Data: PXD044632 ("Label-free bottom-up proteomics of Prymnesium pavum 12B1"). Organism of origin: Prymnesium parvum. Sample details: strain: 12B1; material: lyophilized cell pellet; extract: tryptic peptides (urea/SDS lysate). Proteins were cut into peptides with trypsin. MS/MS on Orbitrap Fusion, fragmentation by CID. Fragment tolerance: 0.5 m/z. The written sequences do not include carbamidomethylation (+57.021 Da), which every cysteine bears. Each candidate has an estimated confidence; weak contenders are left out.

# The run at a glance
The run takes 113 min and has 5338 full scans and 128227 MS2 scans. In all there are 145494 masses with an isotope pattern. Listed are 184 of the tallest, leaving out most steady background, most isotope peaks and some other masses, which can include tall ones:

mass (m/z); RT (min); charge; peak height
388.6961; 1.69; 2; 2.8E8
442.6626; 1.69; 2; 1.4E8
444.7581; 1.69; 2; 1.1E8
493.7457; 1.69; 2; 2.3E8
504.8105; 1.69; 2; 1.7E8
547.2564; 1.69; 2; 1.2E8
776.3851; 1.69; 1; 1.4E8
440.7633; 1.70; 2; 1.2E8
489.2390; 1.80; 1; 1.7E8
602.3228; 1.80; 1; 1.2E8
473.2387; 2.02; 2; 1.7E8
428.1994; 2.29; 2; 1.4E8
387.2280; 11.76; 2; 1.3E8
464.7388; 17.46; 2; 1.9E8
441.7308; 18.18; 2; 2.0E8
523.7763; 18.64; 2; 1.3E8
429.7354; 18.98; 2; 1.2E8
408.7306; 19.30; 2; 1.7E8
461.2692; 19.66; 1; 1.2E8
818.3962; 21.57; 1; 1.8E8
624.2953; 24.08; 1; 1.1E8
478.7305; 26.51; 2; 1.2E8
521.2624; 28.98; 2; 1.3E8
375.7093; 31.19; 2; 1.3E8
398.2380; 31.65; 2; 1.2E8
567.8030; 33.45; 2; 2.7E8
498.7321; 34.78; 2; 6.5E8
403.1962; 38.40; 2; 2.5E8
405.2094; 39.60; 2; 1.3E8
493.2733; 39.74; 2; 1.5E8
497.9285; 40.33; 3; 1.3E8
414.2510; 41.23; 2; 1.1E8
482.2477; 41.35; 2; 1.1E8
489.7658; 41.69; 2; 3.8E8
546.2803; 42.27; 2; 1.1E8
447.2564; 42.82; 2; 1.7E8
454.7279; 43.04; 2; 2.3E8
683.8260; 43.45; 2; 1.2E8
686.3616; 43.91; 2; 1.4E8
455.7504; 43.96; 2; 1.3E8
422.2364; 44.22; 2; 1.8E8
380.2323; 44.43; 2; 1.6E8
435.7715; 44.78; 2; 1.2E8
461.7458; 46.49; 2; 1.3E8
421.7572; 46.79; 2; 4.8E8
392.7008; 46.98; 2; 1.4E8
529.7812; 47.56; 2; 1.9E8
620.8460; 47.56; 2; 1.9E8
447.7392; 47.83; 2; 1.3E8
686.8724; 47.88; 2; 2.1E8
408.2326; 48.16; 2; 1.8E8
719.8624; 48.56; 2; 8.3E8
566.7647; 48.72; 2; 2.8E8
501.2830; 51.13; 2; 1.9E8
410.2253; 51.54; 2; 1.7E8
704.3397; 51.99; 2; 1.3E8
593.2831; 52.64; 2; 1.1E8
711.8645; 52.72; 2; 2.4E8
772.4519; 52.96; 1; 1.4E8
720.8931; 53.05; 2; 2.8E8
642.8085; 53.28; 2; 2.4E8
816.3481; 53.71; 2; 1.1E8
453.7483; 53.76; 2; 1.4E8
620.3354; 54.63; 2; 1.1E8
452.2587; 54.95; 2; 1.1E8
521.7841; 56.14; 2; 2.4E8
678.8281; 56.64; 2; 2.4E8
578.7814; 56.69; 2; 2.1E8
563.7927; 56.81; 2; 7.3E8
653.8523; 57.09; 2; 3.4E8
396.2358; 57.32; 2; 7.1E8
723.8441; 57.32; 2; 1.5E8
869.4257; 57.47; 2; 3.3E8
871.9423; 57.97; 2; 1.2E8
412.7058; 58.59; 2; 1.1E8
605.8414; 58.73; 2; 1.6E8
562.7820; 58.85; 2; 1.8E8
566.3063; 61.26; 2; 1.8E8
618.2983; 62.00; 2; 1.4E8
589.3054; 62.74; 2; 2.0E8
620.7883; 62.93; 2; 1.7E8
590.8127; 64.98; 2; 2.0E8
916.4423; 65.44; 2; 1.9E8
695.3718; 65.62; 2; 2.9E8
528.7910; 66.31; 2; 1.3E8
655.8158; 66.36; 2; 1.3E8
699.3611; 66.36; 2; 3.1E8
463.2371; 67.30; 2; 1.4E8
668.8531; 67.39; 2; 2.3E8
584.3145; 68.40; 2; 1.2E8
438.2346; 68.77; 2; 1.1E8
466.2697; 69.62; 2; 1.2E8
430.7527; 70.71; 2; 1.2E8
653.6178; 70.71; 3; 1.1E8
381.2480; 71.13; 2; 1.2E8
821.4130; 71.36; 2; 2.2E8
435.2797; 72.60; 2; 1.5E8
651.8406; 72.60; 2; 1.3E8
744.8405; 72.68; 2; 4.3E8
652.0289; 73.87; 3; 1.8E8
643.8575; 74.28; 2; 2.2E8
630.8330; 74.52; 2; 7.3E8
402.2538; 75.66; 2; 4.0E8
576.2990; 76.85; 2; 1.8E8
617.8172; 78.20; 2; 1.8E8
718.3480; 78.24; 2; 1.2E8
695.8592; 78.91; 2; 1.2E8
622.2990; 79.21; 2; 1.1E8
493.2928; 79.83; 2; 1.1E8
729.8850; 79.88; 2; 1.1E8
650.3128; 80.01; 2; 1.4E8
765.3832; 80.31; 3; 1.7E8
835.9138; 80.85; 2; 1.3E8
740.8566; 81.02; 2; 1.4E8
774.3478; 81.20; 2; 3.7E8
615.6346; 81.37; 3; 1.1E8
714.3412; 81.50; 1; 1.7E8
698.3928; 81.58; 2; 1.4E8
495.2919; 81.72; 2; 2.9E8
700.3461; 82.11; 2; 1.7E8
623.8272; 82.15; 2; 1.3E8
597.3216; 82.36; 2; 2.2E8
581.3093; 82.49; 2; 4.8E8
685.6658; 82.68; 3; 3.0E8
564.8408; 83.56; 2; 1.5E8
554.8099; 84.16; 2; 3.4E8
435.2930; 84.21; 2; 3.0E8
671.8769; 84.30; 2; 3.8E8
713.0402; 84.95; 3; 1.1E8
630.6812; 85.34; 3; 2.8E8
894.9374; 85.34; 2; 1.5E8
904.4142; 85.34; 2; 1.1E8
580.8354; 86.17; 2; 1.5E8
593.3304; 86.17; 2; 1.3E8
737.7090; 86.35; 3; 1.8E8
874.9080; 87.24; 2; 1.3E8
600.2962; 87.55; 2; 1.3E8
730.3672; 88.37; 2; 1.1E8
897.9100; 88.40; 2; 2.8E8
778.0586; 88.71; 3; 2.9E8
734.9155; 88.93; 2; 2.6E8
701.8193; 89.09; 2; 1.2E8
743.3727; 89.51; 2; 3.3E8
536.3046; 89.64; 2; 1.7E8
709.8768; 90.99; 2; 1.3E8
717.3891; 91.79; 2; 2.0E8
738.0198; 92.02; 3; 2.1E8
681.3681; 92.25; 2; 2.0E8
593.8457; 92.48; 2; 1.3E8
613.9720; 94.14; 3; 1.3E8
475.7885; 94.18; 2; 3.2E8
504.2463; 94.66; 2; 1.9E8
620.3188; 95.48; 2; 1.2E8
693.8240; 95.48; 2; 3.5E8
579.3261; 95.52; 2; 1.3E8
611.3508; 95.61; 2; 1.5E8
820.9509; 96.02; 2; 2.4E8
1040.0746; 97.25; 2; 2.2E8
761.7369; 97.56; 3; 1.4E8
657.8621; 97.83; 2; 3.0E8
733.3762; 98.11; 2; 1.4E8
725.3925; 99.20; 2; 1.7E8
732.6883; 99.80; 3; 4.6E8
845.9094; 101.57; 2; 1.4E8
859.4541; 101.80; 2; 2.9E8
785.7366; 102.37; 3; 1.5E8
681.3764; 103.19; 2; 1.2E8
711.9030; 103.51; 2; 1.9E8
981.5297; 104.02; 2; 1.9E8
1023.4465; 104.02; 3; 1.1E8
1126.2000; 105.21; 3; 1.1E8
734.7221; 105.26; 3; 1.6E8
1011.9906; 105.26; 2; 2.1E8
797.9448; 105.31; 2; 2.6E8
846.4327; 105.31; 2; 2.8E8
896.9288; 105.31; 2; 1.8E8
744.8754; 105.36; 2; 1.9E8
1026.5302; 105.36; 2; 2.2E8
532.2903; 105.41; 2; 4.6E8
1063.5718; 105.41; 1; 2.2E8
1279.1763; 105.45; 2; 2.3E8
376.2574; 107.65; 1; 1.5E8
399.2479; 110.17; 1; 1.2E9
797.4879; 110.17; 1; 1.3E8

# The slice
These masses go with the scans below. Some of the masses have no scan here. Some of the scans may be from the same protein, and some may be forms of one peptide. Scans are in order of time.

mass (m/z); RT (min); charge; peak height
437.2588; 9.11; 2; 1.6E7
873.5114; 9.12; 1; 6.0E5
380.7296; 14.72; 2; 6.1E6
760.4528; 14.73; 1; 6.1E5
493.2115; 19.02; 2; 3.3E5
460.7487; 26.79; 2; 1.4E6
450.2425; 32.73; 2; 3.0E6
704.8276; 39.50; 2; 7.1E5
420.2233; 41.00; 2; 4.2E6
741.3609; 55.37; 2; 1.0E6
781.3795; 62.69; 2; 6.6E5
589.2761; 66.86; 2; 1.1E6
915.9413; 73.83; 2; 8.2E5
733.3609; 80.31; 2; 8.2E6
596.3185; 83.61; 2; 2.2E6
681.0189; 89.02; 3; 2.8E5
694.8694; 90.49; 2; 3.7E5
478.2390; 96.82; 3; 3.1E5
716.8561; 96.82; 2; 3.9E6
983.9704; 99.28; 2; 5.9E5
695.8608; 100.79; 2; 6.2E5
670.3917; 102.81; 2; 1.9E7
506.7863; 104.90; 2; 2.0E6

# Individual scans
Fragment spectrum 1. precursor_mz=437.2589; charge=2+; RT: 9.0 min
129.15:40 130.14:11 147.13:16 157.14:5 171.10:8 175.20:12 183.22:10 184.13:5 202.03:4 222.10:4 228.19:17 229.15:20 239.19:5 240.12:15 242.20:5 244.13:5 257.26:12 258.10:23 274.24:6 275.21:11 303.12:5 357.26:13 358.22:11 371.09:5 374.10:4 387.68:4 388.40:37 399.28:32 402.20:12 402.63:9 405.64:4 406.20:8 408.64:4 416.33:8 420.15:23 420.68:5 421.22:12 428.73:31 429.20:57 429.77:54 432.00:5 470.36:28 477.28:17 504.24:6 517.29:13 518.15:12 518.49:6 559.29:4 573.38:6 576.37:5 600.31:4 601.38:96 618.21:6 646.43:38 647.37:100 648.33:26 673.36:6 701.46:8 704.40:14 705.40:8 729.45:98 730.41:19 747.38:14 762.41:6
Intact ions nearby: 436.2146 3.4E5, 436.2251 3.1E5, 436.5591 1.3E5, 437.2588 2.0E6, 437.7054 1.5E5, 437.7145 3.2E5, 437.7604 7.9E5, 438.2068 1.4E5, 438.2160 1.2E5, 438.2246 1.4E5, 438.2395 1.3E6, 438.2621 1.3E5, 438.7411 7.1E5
Top hit: GAVELTKR (fairly high)
Marked peaks:
b2: 129.15
y1-H2O: 157.14
y1: 175.20
b3: 228.19
b4: 357.26
precursor-H2O^2+: 428.73
b5: 470.36
y4: 517.29
y5: 646.43

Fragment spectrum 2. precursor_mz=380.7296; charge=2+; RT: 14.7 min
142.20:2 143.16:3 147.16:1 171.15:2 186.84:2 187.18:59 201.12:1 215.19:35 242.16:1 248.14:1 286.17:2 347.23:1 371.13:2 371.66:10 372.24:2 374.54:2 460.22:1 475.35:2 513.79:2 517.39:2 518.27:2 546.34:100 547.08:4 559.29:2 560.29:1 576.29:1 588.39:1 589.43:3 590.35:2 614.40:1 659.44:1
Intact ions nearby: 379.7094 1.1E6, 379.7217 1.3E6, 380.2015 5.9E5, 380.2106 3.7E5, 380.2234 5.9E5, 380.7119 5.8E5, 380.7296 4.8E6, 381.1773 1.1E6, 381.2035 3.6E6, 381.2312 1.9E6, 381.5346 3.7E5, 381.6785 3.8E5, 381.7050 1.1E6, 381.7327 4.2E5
Top hit: TIAQVTK (high)
Marked peaks:
a2: 187.18
b2: 215.19
precursor-H2O^2+: 371.66
y4: 475.35
y5: 546.34

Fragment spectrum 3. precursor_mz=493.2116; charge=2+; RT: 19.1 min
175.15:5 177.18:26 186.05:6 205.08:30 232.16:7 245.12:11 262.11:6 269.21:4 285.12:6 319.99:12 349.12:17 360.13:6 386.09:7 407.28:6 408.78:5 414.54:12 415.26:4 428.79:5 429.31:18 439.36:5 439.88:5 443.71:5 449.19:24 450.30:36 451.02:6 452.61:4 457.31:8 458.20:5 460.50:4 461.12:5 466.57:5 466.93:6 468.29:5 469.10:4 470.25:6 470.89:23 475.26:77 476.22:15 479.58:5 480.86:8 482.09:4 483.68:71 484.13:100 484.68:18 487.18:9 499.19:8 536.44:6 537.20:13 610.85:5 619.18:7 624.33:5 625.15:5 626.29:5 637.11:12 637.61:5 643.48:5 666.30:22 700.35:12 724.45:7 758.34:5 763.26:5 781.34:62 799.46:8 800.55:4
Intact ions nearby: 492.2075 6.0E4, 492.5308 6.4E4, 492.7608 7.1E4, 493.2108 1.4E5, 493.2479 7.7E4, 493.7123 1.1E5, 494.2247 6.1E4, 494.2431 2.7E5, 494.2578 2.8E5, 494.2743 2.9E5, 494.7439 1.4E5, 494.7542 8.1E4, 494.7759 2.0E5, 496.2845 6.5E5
Top hit: GFDESTSSR (high)
Marked peaks:
y1: 175.15
a2: 177.18
b2: 205.08
y2-NH3: 245.12
y2: 262.11
b3: 319.99
y3: 349.12
b4: 449.19
y4: 450.30
precursor-H2O^2+: 484.13
y5: 537.20
b6-H2O: 619.18
b6: 637.11
y6: 666.30
y7-H2O: 763.26
y7: 781.34

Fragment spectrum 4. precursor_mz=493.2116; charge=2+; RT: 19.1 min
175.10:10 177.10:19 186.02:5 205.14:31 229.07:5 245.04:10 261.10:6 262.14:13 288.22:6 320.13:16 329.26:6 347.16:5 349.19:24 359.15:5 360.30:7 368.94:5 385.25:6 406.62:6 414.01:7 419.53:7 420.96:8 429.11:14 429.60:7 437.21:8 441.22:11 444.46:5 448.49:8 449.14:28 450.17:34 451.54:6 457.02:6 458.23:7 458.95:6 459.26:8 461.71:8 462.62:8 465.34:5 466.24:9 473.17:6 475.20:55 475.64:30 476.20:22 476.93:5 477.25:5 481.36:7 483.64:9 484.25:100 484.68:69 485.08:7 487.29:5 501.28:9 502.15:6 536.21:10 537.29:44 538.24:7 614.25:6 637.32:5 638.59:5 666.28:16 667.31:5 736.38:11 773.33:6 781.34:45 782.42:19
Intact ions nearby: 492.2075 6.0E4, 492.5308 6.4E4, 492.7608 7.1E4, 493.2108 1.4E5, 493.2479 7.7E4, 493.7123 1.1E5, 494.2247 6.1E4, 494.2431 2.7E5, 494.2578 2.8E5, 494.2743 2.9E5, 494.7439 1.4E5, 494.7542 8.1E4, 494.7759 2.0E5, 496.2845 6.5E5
Same precursor as scan 3 and at about the same time. The peaks in common include that scan's b6, y1, y2, y3, y4, y5, y6 and y7.
Top hit: GFDESTSSR (high)
Marked peaks:
y1: 175.10
a2: 177.10
b2: 205.14
y2-NH3: 245.04
y2: 262.14
b3: 320.13
y3: 349.19
b4: 449.14
y4: 450.17
precursor-H2O^2+: 484.25
b5: 536.21
y5: 537.29
y5 13C: 538.24
b6: 637.32
y6: 666.28
y6 13C: 667.31
y7: 781.34
y7 13C: 782.42

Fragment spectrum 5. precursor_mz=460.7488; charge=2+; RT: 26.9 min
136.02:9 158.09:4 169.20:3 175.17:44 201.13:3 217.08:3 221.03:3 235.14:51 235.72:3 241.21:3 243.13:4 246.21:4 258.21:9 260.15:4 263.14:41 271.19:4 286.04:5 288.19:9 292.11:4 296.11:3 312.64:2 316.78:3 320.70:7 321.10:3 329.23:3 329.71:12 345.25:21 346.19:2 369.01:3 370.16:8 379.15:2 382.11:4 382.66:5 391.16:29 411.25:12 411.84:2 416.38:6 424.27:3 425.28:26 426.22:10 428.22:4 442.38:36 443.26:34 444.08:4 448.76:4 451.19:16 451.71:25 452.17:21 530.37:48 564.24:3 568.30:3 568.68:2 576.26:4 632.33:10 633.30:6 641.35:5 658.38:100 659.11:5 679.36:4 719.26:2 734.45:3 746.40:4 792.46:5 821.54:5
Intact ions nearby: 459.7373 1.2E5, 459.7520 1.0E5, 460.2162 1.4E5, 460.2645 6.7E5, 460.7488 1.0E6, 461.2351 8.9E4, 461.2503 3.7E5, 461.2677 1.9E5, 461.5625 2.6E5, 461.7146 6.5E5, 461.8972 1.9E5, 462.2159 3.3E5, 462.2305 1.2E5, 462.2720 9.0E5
Top hit: VYQANGLR (high)
Marked peaks:
immonium Y: 136.02
y1-NH3: 158.09
y1: 175.17
a2: 235.14
b2: 263.14
y2-NH3: 271.19
y2: 288.19
y6^2+: 329.71
y3: 345.25
b3: 391.16
y7^2+: 411.25
precursor-H2O^2+: 451.71
y5: 530.37
b5: 576.26
y6-NH3: 641.35
y6: 658.38
b7: 746.40

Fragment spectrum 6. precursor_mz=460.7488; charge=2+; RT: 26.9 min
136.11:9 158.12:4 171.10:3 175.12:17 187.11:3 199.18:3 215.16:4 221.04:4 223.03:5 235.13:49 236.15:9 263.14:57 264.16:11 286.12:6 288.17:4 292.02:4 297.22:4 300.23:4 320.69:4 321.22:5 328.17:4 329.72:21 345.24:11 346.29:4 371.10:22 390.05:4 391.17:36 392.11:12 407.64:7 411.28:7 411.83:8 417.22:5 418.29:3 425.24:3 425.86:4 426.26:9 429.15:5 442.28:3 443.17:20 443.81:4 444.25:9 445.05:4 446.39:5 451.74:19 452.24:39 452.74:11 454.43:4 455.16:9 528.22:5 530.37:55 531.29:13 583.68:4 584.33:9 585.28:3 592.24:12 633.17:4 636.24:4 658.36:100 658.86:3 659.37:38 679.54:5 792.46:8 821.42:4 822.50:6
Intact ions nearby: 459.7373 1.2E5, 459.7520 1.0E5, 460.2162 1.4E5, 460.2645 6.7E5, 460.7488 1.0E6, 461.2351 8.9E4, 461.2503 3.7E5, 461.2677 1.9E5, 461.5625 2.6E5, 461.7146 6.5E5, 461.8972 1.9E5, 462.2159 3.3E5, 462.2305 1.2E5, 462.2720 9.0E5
The same precursor as scan 5 and at about the same time. Recurring here: that scan's b2, b3, y1, y2, y3, y5, y6 and y6^2+.
Top hit: VYQANGLR (high)
Marked peaks:
immonium Y: 136.11
y1-NH3: 158.12
y1: 175.12
a2: 235.13
b2: 263.14
y2: 288.17
y3-NH3: 328.17
y6^2+: 329.72
y3: 345.24
b3: 391.17
b3 13C: 392.11
y4-NH3: 442.28
precursor-H2O^2+: 452.24
y5: 530.37
y5 13C: 531.29
y6: 658.36
y7: 821.42

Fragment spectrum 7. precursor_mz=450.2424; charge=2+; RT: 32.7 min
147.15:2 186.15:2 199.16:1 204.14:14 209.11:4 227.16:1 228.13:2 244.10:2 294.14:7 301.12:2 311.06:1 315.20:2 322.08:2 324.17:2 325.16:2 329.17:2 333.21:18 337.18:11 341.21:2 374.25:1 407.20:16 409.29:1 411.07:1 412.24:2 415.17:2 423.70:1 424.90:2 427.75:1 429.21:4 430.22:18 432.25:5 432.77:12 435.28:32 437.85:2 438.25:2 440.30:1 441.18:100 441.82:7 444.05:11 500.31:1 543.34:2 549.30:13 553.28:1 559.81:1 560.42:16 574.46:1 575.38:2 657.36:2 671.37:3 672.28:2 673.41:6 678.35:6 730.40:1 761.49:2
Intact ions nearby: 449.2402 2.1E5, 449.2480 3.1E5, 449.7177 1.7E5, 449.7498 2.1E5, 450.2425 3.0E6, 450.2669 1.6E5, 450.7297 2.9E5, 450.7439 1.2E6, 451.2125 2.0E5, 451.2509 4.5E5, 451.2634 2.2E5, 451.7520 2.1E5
Top hit: EPLLNEGK (high)
Marked peaks:
y2: 204.14
b2-H2O: 209.11
y3-H2O: 315.20
b3-H2O: 322.08
y3: 333.21
y6^2+: 337.18
y4-H2O: 429.21
y4-NH3: 430.22
b4-H2O: 435.28
precursor-H2O^2+: 441.18
y5-NH3: 543.34
b5-H2O: 549.30
y5: 560.42
y6: 673.41
b6-H2O: 678.35

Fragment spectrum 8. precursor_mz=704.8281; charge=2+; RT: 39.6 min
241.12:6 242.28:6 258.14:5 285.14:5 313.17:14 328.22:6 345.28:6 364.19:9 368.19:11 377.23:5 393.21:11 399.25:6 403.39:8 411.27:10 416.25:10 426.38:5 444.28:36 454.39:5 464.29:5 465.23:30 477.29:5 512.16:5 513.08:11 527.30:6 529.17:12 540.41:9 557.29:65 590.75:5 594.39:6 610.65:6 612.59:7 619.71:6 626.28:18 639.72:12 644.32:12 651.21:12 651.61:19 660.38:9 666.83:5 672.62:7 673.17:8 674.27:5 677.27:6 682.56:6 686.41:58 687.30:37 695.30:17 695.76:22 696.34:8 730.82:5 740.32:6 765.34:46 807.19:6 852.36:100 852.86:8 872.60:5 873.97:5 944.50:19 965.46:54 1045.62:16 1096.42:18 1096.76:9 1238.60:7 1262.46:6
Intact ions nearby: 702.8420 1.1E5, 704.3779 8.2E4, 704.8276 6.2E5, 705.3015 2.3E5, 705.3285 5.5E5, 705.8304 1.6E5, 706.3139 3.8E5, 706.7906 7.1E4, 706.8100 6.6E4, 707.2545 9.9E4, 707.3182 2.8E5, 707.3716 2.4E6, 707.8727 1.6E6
Top hit: VAAAMISNGETGCK (high)
Marked peaks:
b3: 242.28
a4: 285.14
b4: 313.17
y3: 364.19
a5: 416.25
b5-H2O: 426.38
b5: 444.28
y4: 465.23
b6: 557.29
y5: 594.39
y12^2+: 619.71
b7-H2O: 626.28
b7: 644.32
y6: 651.21
precursor-H2O^2+: 695.76
b8-H2O: 740.32
y7: 765.34
y8: 852.36
b10: 944.50
y9: 965.46
b11: 1045.62
y10: 1096.42
y12: 1238.60
b13: 1262.46

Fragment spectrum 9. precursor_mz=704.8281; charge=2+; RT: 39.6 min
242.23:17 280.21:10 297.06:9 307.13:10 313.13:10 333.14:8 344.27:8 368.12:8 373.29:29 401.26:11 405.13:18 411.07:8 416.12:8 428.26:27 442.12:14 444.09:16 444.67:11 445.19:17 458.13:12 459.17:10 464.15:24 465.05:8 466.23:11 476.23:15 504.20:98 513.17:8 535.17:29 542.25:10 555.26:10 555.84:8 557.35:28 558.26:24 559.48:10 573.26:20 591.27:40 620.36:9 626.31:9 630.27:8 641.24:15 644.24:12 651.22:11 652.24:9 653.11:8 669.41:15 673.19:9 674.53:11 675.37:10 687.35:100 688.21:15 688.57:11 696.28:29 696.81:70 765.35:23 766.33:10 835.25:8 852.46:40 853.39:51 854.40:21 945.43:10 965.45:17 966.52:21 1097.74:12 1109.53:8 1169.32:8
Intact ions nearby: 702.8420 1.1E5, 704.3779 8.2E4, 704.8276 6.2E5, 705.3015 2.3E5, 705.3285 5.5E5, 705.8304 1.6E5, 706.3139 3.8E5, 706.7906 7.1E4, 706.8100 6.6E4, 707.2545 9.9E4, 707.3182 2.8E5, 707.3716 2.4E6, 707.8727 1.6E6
Same precursor as scan 8 and at about the same time. The peaks in common include that scan's b3, b4, b6, b7, y6, y7, y8 and y9.
Top hit: VAAAMISNGETGCK (high)
Marked peaks:
b3: 242.23
y2: 307.13
b4: 313.13
b6: 557.35
b7-H2O: 626.31
b7: 644.24
y6: 651.22
precursor-NH3^2+: 696.81
y7: 765.35
y7 13C: 766.33
y8: 852.46
y9: 965.45

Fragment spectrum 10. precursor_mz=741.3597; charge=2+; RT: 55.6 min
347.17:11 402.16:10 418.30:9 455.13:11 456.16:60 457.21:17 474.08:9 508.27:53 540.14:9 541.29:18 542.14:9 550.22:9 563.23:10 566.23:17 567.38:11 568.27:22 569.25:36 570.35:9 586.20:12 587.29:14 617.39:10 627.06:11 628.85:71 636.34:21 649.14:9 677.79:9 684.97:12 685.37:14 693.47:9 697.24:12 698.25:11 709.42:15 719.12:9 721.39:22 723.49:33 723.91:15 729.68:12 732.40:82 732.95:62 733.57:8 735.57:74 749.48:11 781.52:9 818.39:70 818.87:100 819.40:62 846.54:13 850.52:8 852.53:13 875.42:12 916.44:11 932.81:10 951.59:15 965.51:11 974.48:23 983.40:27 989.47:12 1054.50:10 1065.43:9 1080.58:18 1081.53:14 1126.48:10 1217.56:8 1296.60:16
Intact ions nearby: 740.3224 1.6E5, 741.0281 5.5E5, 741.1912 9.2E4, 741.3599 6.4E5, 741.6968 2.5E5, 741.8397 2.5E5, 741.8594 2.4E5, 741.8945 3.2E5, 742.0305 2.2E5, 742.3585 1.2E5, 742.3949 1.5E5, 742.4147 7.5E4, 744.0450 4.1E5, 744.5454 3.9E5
Top hit: NASEETTLQTLM(ox)K (high)
Marked peaks:
b4: 402.16
y4: 508.27
y5: 636.34
precursor-H2O^2+: 732.40
y6: 749.48
b8: 846.54
y7: 850.52
y8: 951.59
b9: 974.48
y9: 1080.58
y9 13C: 1081.53
y11: 1296.60

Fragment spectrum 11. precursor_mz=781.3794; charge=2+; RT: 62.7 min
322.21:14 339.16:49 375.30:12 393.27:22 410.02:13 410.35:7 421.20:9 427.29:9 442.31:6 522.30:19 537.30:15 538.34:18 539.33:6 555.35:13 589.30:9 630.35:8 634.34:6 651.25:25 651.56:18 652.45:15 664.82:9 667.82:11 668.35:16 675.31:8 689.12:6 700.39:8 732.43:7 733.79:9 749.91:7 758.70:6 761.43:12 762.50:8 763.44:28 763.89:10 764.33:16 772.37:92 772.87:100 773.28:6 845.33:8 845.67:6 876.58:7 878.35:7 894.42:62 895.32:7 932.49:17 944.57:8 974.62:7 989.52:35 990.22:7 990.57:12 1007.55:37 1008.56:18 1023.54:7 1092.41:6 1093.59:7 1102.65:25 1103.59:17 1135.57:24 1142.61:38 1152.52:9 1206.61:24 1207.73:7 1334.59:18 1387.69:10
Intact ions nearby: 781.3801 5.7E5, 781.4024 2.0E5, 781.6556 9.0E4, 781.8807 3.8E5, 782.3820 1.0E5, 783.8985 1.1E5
Top hit: QVQAQLDQEEAFR (high)
Marked peaks:
y2: 322.21
b3-NH3: 339.16
y3-H2O: 375.30
y3: 393.27
b4-NH3: 410.35
b4: 427.29
y4: 522.30
b5-H2O: 537.30
b5-NH3: 538.34
b5-NH3 13C: 539.33
b5: 555.35
y5-NH3: 634.34
y5: 651.25
y11^2+: 667.82
b6: 668.35
y6-H2O: 761.43
precursor-H2O^2+: 772.87
y7: 894.42
y7 13C: 895.32
y8-H2O: 989.52
y8: 1007.55
y8 13C: 1008.56
b9-NH3: 1023.54
y9: 1135.57
b10-NH3: 1152.52
y10: 1206.61
y10 13C: 1207.73
y11: 1334.59
b12: 1387.69

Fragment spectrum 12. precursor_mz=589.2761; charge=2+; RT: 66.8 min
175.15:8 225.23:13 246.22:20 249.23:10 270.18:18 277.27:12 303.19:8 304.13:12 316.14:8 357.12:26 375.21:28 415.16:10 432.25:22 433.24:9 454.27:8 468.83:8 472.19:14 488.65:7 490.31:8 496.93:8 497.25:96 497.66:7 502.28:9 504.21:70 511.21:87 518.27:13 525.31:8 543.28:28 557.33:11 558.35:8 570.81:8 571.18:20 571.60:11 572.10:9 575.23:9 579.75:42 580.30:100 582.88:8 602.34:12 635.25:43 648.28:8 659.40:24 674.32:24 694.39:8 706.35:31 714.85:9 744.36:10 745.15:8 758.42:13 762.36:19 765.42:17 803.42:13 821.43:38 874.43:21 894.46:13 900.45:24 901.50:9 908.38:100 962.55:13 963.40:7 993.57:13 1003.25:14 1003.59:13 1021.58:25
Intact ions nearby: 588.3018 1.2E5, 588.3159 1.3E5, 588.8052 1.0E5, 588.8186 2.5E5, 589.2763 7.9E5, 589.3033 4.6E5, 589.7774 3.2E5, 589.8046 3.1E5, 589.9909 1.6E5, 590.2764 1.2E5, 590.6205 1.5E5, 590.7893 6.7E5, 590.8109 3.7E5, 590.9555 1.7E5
Top hit: GVLSDAMEAER (high)
Marked peaks:
y1: 175.15
b3: 270.18
y2: 304.13
b4: 357.12
y3: 375.21
b5-H2O: 454.27
b5: 472.19
y4: 504.21
y9^2+: 511.21
b6-H2O: 525.31
b6: 543.28
precursor-H2O^2+: 580.30
y5: 635.25
b7: 674.32
y6: 706.35
b8: 803.42
y7: 821.43
b9: 874.43
y8: 908.38
y9: 1021.58

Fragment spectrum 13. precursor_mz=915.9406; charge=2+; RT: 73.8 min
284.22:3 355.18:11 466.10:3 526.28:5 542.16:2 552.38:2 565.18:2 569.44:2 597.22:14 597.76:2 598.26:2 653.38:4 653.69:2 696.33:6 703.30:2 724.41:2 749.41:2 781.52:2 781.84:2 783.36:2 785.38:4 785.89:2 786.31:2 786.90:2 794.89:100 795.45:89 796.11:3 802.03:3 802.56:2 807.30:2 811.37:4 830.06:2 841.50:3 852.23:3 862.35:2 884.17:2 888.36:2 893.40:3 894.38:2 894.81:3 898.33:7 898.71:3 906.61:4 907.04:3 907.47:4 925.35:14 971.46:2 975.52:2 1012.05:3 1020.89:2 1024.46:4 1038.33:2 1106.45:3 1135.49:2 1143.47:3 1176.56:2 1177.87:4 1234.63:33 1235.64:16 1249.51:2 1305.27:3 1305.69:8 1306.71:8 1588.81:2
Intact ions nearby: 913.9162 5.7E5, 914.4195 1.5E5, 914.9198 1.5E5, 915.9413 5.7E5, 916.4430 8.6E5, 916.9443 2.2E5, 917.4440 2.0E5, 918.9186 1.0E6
Top hit: IEPGEAPLVNDSGGGFGSK (high)
Marked peaks:
b5: 526.28
y6: 552.38
b6: 597.22
y14^2+: 653.38
y8: 696.33
y17-H2O^2+: 785.89
y17^2+: 794.89
y9: 811.37
b9: 906.61
precursor-H2O^2+: 907.04
y10: 925.35
y11: 1024.46
b11: 1135.49
y13: 1234.63
y13 13C: 1235.64
y14: 1305.69
y14 13C: 1306.71
y17: 1588.81

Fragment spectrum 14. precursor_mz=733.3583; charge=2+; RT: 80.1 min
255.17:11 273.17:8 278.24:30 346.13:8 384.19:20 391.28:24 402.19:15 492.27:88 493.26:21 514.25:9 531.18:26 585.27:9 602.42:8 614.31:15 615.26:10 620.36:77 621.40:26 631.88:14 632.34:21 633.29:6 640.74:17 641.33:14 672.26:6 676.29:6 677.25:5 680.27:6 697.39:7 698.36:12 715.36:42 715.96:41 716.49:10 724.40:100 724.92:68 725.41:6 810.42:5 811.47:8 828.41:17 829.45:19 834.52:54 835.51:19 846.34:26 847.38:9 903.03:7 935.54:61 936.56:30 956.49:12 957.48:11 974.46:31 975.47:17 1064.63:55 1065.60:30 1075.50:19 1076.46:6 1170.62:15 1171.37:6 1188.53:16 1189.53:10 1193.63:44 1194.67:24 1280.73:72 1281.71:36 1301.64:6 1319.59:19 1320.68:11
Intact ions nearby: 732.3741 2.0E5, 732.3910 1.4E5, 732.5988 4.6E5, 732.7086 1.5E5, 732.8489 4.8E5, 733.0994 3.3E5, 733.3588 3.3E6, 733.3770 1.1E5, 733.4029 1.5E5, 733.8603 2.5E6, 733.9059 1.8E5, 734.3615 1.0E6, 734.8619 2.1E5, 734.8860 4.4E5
Relative to scan 10, this peptide measures about 16.00 Da lighter. Recurring here: that scan's b4, b8 and b9. Moved by the same mass: scan 10's y4 to 492.27, y5 to 620.36, y7 to 834.52, y8 to 935.54, y9 to 1064.63.
Top hit: NASEETTLQTLMK (high)
Marked peaks:
b3-H2O: 255.17
b3: 273.17
y2: 278.24
b4-H2O: 384.19
y3: 391.28
b4: 402.19
y4: 492.27
y4 13C: 493.26
b5-NH3: 514.25
b5: 531.18
y5-H2O: 602.42
b6-H2O: 614.31
y5: 620.36
y5 13C: 621.40
y11-H2O^2+: 631.88
b6: 632.34
b6 13C: 633.29
y12^2+: 676.29
b7-H2O: 715.36
precursor-H2O^2+: 724.40
b8-H2O: 828.41
b8-NH3: 829.45
y7: 834.52
y7 13C: 835.51
b8: 846.34
b8 13C: 847.38
y8: 935.54
y8 13C: 936.56
b9-H2O: 956.49
b9: 974.46
b9 13C: 975.47
y9: 1064.63
y9 13C: 1065.60
b10: 1075.50
b10 13C: 1076.46
b11-H2O: 1170.62
b11: 1188.53
b11 13C: 1189.53
y10: 1193.63
y10 13C: 1194.67
y11: 1280.73
y11 13C: 1281.71
b12-H2O: 1301.64
b12: 1319.59
b12 13C: 1320.68

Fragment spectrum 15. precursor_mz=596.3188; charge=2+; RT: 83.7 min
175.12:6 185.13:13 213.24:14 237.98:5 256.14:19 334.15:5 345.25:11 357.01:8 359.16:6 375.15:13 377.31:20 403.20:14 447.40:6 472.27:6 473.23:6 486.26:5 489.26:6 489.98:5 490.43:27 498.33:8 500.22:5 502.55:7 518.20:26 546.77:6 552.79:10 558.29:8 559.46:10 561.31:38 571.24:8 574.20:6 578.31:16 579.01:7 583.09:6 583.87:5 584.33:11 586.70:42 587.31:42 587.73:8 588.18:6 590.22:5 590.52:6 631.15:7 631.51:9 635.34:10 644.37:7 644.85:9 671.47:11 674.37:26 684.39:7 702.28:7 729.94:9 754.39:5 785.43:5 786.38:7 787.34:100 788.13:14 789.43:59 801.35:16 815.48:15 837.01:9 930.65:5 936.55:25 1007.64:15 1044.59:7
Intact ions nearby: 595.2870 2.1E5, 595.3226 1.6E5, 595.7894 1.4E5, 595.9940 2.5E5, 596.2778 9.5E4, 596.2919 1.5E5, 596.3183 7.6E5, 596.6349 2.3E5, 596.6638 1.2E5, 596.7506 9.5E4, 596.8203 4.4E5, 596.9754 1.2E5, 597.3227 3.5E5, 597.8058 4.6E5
Top hit: SPAFDLALTTR (high)
Marked peaks:
y1: 175.12
b2: 185.13
b3: 256.14
y3-H2O: 359.16
a4: 375.15
y3: 377.31
b4: 403.20
y4-H2O: 472.27
y4-NH3: 473.23
y4: 490.43
b5-H2O: 500.22
b5: 518.20
y10^2+: 552.79
y5: 561.31
precursor-H2O^2+: 587.31
y6: 674.37
b7-H2O: 684.39
b7: 702.28
y7: 789.43
b8: 815.48
y8: 936.55
y9: 1007.64

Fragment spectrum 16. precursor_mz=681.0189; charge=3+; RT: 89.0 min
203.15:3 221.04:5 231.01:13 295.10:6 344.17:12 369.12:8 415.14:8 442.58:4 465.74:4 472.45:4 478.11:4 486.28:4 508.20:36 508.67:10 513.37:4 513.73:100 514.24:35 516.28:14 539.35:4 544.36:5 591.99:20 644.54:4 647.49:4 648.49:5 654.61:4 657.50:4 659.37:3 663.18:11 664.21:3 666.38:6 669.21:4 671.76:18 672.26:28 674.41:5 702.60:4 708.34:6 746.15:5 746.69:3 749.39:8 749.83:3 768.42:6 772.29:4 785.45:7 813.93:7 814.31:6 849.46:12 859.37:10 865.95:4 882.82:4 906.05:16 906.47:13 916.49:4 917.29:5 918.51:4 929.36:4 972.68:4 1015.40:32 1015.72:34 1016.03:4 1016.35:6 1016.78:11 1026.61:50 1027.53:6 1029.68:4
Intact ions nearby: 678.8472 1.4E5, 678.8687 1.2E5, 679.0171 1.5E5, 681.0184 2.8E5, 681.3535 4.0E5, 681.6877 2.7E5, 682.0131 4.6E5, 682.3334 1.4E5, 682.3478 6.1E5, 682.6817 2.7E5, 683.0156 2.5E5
Top hit: TELAEMALRPPPADFVQR (high)
Marked peaks:
a2: 203.15
b2: 231.01
b3: 344.17
b4: 415.14
b9^2+: 508.20
y9^2+: 513.73
a5: 516.28
b5: 544.36
y10^2+: 591.99
y11^2+: 648.49
y13^2+: 749.39
y14^2+: 813.93
y15^2+: 849.46
b8: 859.37
y16^2+: 906.05
y8: 929.36
b9: 1015.40
y9: 1026.61
y9 13C: 1027.53

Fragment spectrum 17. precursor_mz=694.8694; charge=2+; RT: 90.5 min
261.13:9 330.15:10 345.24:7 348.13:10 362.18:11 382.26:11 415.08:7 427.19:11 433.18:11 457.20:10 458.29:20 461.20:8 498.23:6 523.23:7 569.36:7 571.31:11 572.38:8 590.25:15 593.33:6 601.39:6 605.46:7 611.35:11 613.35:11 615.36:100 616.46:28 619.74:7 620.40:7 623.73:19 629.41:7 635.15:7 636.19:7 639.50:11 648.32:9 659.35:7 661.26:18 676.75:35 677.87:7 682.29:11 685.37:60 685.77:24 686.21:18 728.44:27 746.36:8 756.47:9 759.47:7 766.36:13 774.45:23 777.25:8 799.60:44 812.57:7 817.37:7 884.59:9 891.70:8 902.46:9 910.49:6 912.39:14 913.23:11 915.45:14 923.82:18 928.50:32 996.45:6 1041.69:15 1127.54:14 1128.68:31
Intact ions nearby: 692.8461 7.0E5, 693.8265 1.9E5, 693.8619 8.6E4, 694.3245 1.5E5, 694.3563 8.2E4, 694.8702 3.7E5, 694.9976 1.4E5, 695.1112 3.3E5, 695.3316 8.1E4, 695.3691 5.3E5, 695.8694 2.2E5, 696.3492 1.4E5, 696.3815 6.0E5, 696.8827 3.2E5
Top hit: YPSLEALPETIR (high)
Marked peaks:
b2: 261.13
b3-H2O: 330.15
b3: 348.13
a4: 433.18
b4: 461.20
b5: 590.25
y11^2+: 613.35
y5: 615.36
y5 13C: 616.46
b6: 661.26
precursor-H2O^2+: 685.77
y6: 728.44
b7-H2O: 756.47
b7: 774.45
y7: 799.60
y8-H2O: 910.49
y8: 928.50
y9: 1041.69
y10: 1128.68

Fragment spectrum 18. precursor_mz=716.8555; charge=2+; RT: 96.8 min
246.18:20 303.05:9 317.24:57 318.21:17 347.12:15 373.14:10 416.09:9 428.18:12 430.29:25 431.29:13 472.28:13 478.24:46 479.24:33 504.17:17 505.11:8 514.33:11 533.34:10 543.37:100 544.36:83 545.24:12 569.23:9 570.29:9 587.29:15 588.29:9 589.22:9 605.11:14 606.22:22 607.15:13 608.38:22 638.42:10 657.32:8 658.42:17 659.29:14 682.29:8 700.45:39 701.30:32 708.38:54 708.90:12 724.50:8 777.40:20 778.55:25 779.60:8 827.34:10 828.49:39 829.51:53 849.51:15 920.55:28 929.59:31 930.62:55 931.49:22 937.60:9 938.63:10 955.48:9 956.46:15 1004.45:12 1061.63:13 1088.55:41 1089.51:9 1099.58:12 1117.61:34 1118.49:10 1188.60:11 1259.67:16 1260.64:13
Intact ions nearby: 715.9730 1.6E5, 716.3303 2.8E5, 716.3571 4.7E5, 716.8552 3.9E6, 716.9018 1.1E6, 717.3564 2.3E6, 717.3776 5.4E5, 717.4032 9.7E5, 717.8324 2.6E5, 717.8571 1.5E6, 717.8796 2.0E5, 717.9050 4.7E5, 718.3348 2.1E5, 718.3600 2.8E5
Top hit: AGEDMTIGDLIAAR (high)
Marked peaks:
y2: 246.18
y3: 317.24
b4: 373.14
y4: 430.29
b5: 504.17
y5: 543.37
b6-H2O: 587.29
b6: 605.11
y6: 658.42
y8: 828.49
y9: 929.59

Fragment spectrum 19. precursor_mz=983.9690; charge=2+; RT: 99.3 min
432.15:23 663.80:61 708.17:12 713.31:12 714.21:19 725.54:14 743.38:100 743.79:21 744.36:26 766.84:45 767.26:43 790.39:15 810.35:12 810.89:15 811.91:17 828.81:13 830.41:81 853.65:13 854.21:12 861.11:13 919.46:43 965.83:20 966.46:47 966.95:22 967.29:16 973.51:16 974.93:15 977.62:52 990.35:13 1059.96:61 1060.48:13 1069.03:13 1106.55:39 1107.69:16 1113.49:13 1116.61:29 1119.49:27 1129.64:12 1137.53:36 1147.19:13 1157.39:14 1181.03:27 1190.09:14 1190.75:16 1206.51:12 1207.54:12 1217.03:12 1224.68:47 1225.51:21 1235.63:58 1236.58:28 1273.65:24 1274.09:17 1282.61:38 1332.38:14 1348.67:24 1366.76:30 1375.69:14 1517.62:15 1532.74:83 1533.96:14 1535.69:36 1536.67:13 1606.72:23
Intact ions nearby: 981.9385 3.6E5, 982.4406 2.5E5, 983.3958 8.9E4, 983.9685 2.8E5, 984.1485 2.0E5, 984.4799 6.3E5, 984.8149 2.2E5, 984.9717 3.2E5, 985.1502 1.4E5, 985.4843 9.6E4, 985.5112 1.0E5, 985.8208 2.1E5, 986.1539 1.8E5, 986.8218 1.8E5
Top hit: AEFSPSLEEFSPTIAGER (high)
Marked peaks:
y4: 432.15
y7: 743.38
y14^2+: 766.84
y15^2+: 810.35
y8: 830.41
precursor-H2O^2+: 974.93
y9: 977.62
b9: 990.35
y10: 1106.55
y10 13C: 1107.69
b10-H2O: 1119.49
b10: 1137.53
b11-H2O: 1206.51
b11: 1224.68
b11 13C: 1225.51
y11: 1235.63
y11 13C: 1236.58
y12: 1348.67
b14-H2O: 1517.62
y14: 1532.74
b14: 1535.69
b14 13C: 1536.67
b15: 1606.72

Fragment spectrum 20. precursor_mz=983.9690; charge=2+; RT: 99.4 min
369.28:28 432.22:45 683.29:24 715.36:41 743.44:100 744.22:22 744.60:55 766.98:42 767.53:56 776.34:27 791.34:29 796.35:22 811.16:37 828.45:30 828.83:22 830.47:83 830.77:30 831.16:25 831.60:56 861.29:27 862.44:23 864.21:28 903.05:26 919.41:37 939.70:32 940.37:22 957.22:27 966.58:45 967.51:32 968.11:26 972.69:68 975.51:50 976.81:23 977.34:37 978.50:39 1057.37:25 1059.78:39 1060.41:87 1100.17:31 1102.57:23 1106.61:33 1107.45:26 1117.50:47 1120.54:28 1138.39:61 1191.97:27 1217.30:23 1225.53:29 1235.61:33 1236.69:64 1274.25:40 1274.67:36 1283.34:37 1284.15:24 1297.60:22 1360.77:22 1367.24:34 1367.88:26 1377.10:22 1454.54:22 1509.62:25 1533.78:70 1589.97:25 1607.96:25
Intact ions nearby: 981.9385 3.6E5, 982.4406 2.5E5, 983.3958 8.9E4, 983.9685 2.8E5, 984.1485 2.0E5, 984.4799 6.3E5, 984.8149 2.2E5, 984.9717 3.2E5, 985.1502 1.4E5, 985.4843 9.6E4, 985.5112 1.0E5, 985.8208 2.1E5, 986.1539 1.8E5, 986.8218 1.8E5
The same precursor as scan 19 and at about the same time. Recurring here: scan 19's y4, y7, y8, y9, y10, y11 and y14^2+.
Top hit: AEFSPSLEEFSPTIAGER (fairly high)
Marked peaks:
y4: 432.22
y7: 743.44
y14^2+: 766.98
y8: 830.47
b8: 861.29
y9: 977.34
y10: 1106.61
y10 13C: 1107.45
y11: 1235.61

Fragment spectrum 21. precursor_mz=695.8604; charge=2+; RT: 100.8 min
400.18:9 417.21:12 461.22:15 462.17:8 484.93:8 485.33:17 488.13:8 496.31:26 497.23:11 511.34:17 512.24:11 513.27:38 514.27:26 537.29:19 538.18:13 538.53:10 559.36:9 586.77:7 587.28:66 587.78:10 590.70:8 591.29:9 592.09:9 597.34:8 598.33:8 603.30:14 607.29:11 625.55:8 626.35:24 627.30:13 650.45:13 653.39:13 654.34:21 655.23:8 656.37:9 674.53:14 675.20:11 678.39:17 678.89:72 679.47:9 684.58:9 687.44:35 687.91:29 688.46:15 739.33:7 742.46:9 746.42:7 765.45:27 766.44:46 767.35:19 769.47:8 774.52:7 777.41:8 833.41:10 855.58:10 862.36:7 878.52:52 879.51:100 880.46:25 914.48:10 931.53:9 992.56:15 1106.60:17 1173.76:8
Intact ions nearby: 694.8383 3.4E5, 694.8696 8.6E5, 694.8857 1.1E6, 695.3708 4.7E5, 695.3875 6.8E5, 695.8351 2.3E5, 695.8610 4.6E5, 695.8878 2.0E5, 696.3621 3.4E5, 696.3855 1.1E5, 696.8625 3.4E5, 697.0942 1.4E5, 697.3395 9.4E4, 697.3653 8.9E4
Top hit: ADVNILDINFEK (high)
Marked peaks:
b4: 400.18
a5: 485.33
b5-NH3: 496.31
b5-NH3 13C: 497.23
b5: 513.27
y4: 537.29
b6: 626.35
b6 13C: 627.30
y5: 650.45
y6: 765.45
y7: 878.52

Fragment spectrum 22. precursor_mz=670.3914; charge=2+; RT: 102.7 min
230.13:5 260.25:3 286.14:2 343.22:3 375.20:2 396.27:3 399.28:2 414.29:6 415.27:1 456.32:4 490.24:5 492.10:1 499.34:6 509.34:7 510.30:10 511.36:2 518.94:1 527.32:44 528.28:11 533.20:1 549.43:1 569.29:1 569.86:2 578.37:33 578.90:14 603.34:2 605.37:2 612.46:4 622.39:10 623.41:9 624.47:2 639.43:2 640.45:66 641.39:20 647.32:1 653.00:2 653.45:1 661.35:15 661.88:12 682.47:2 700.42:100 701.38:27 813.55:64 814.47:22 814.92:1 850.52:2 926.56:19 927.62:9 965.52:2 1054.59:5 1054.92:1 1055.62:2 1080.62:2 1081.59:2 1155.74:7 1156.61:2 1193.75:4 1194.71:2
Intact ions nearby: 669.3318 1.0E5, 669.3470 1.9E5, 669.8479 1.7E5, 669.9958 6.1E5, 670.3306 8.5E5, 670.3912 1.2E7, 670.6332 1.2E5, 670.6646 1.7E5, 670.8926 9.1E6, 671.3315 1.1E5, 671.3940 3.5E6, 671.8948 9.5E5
Top hit: AITQLLPLDDLK (high)
Marked peaks:
y2: 260.25
b3: 286.14
y3: 375.20
b4-H2O: 396.27
b4: 414.29
b4 13C: 415.27
y4: 490.24
a5: 499.34
b5-H2O: 509.34
b5-NH3: 510.30
b5-NH3 13C: 511.36
b5: 527.32
b5 13C: 528.28
y10^2+: 578.37
y5: 603.34
a6: 612.46
b6-H2O: 622.39
b6: 640.45
b6 13C: 641.39
precursor-H2O^2+: 661.35
y6: 700.42
y6 13C: 701.38
y7: 813.55
y7 13C: 814.47
y8: 926.56
y8 13C: 927.62
y9: 1054.59
b10: 1080.62
b10 13C: 1081.59
y10: 1155.74
y10 13C: 1156.61
b11: 1193.75
b11 13C: 1194.71

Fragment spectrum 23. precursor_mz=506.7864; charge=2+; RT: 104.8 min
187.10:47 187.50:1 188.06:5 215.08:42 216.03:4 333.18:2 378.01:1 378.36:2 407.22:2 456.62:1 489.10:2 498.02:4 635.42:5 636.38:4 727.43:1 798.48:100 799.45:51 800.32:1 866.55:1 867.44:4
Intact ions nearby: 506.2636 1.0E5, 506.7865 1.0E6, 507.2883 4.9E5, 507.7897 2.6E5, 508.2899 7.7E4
Top hit: TLYDLFLK (high)
Marked peaks:
a2: 187.10
b2: 215.08
y3: 407.22
precursor-H2O^2+: 498.02
y5: 635.42
y6: 798.48
y6 13C: 799.45
b7: 866.55

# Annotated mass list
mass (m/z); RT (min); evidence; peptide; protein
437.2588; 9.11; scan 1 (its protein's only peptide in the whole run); GAVELTKR; Reverse transcriptase Ty1/copia-type domain-containing protein (A0AB34JYN1) (rests on one peptide)
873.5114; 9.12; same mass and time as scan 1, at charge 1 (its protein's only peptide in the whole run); GAVELTKR; Reverse transcriptase Ty1/copia-type domain-containing protein (A0AB34JYN1) (rests on one peptide)
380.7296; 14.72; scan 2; TIAQVTK; Major facilitator superfamily (MFS) profile domain-containing protein (A0AB34K1R0)
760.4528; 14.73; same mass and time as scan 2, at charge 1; TIAQVTK; Major facilitator superfamily (MFS) profile domain-containing protein (A0AB34K1R0)
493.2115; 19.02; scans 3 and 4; GFDESTSSR; Uncharacterized protein (A0AB34ILH2)
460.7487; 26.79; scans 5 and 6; VYQANGLR; Uncharacterized protein (A0AB34ILH2)
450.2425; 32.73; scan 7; EPLLNEGK; Major facilitator superfamily (MFS) profile domain-containing protein (A0AB34K1R0)
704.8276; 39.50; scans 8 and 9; VAAAMISNGETGCK; Uncharacterized protein (A0AB34ILH2)
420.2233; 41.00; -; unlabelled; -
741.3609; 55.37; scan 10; NASEETTLQTLM(ox)K; Major facilitator superfamily (MFS) profile domain-containing protein (A0AB34K1R0)
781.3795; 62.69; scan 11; QVQAQLDQEEAFR; Pre-mRNA-processing factor 40 homolog B (A0AB34K8U6)
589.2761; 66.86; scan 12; GVLSDAMEAER; Uncharacterized protein (A0AB34ILH2)
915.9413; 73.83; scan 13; IEPGEAPLVNDSGGGFGSK; Uncharacterized protein (A0AB34ILH2)
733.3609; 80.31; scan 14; NASEETTLQTLMK; Major facilitator superfamily (MFS) profile domain-containing protein (A0AB34K1R0)
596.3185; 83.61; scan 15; SPAFDLALTTR; Uncharacterized protein (A0AB34ILH2)
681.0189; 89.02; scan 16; TELAEMALRPPPADFVQR; Uncharacterized protein (A0AB34ILH2)
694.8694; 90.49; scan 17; YPSLEALPETIR; Uncharacterized protein (A0AB34ILH2)
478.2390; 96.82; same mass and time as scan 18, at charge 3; AGEDMTIGDLIAAR; Major facilitator superfamily (MFS) profile domain-containing protein (A0AB34K1R0)
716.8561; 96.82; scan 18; AGEDMTIGDLIAAR; Major facilitator superfamily (MFS) profile domain-containing protein (A0AB34K1R0)
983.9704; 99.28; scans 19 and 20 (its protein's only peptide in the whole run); AEFSPSLEEFSPTIAGER; Cation efflux protein transmembrane domain-containing protein (A0AB34IK33) (rests on one peptide)
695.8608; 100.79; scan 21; ADVNILDINFEK; Uncharacterized protein (A0AB34ILH2)
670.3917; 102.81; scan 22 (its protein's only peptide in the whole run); AITQLLPLDDLK; Uncharacterized protein (A0AB34IHG7) (rests on one peptide)
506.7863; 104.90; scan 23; TLYDLFLK; Uncharacterized protein (A0AB34ILH2)

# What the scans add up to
- Scans 2, 7, 10, 14 and 18: 4 peptides of Major facilitator superfamily (MFS) profile domain-containing protein (AB1Y20_015882, A0AB34K1R0). These scans cover residues 4-11, 218-230, 255-268 and 465-471 of its 476 residues.
- Scans 3, 4, 5, 6, 8, 9, 12, 13, 15, 16, 17, 21 and 23: 10 peptides of Uncharacterized protein (AB1Y20_012737, A0AB34ILH2). These scans cover residues 3035-3045, 3333-3346, 3848-3859, 4027-4046, 4378-4385, 4388-4406, 5556-5573 and 5719-5738 of its 6388 residues.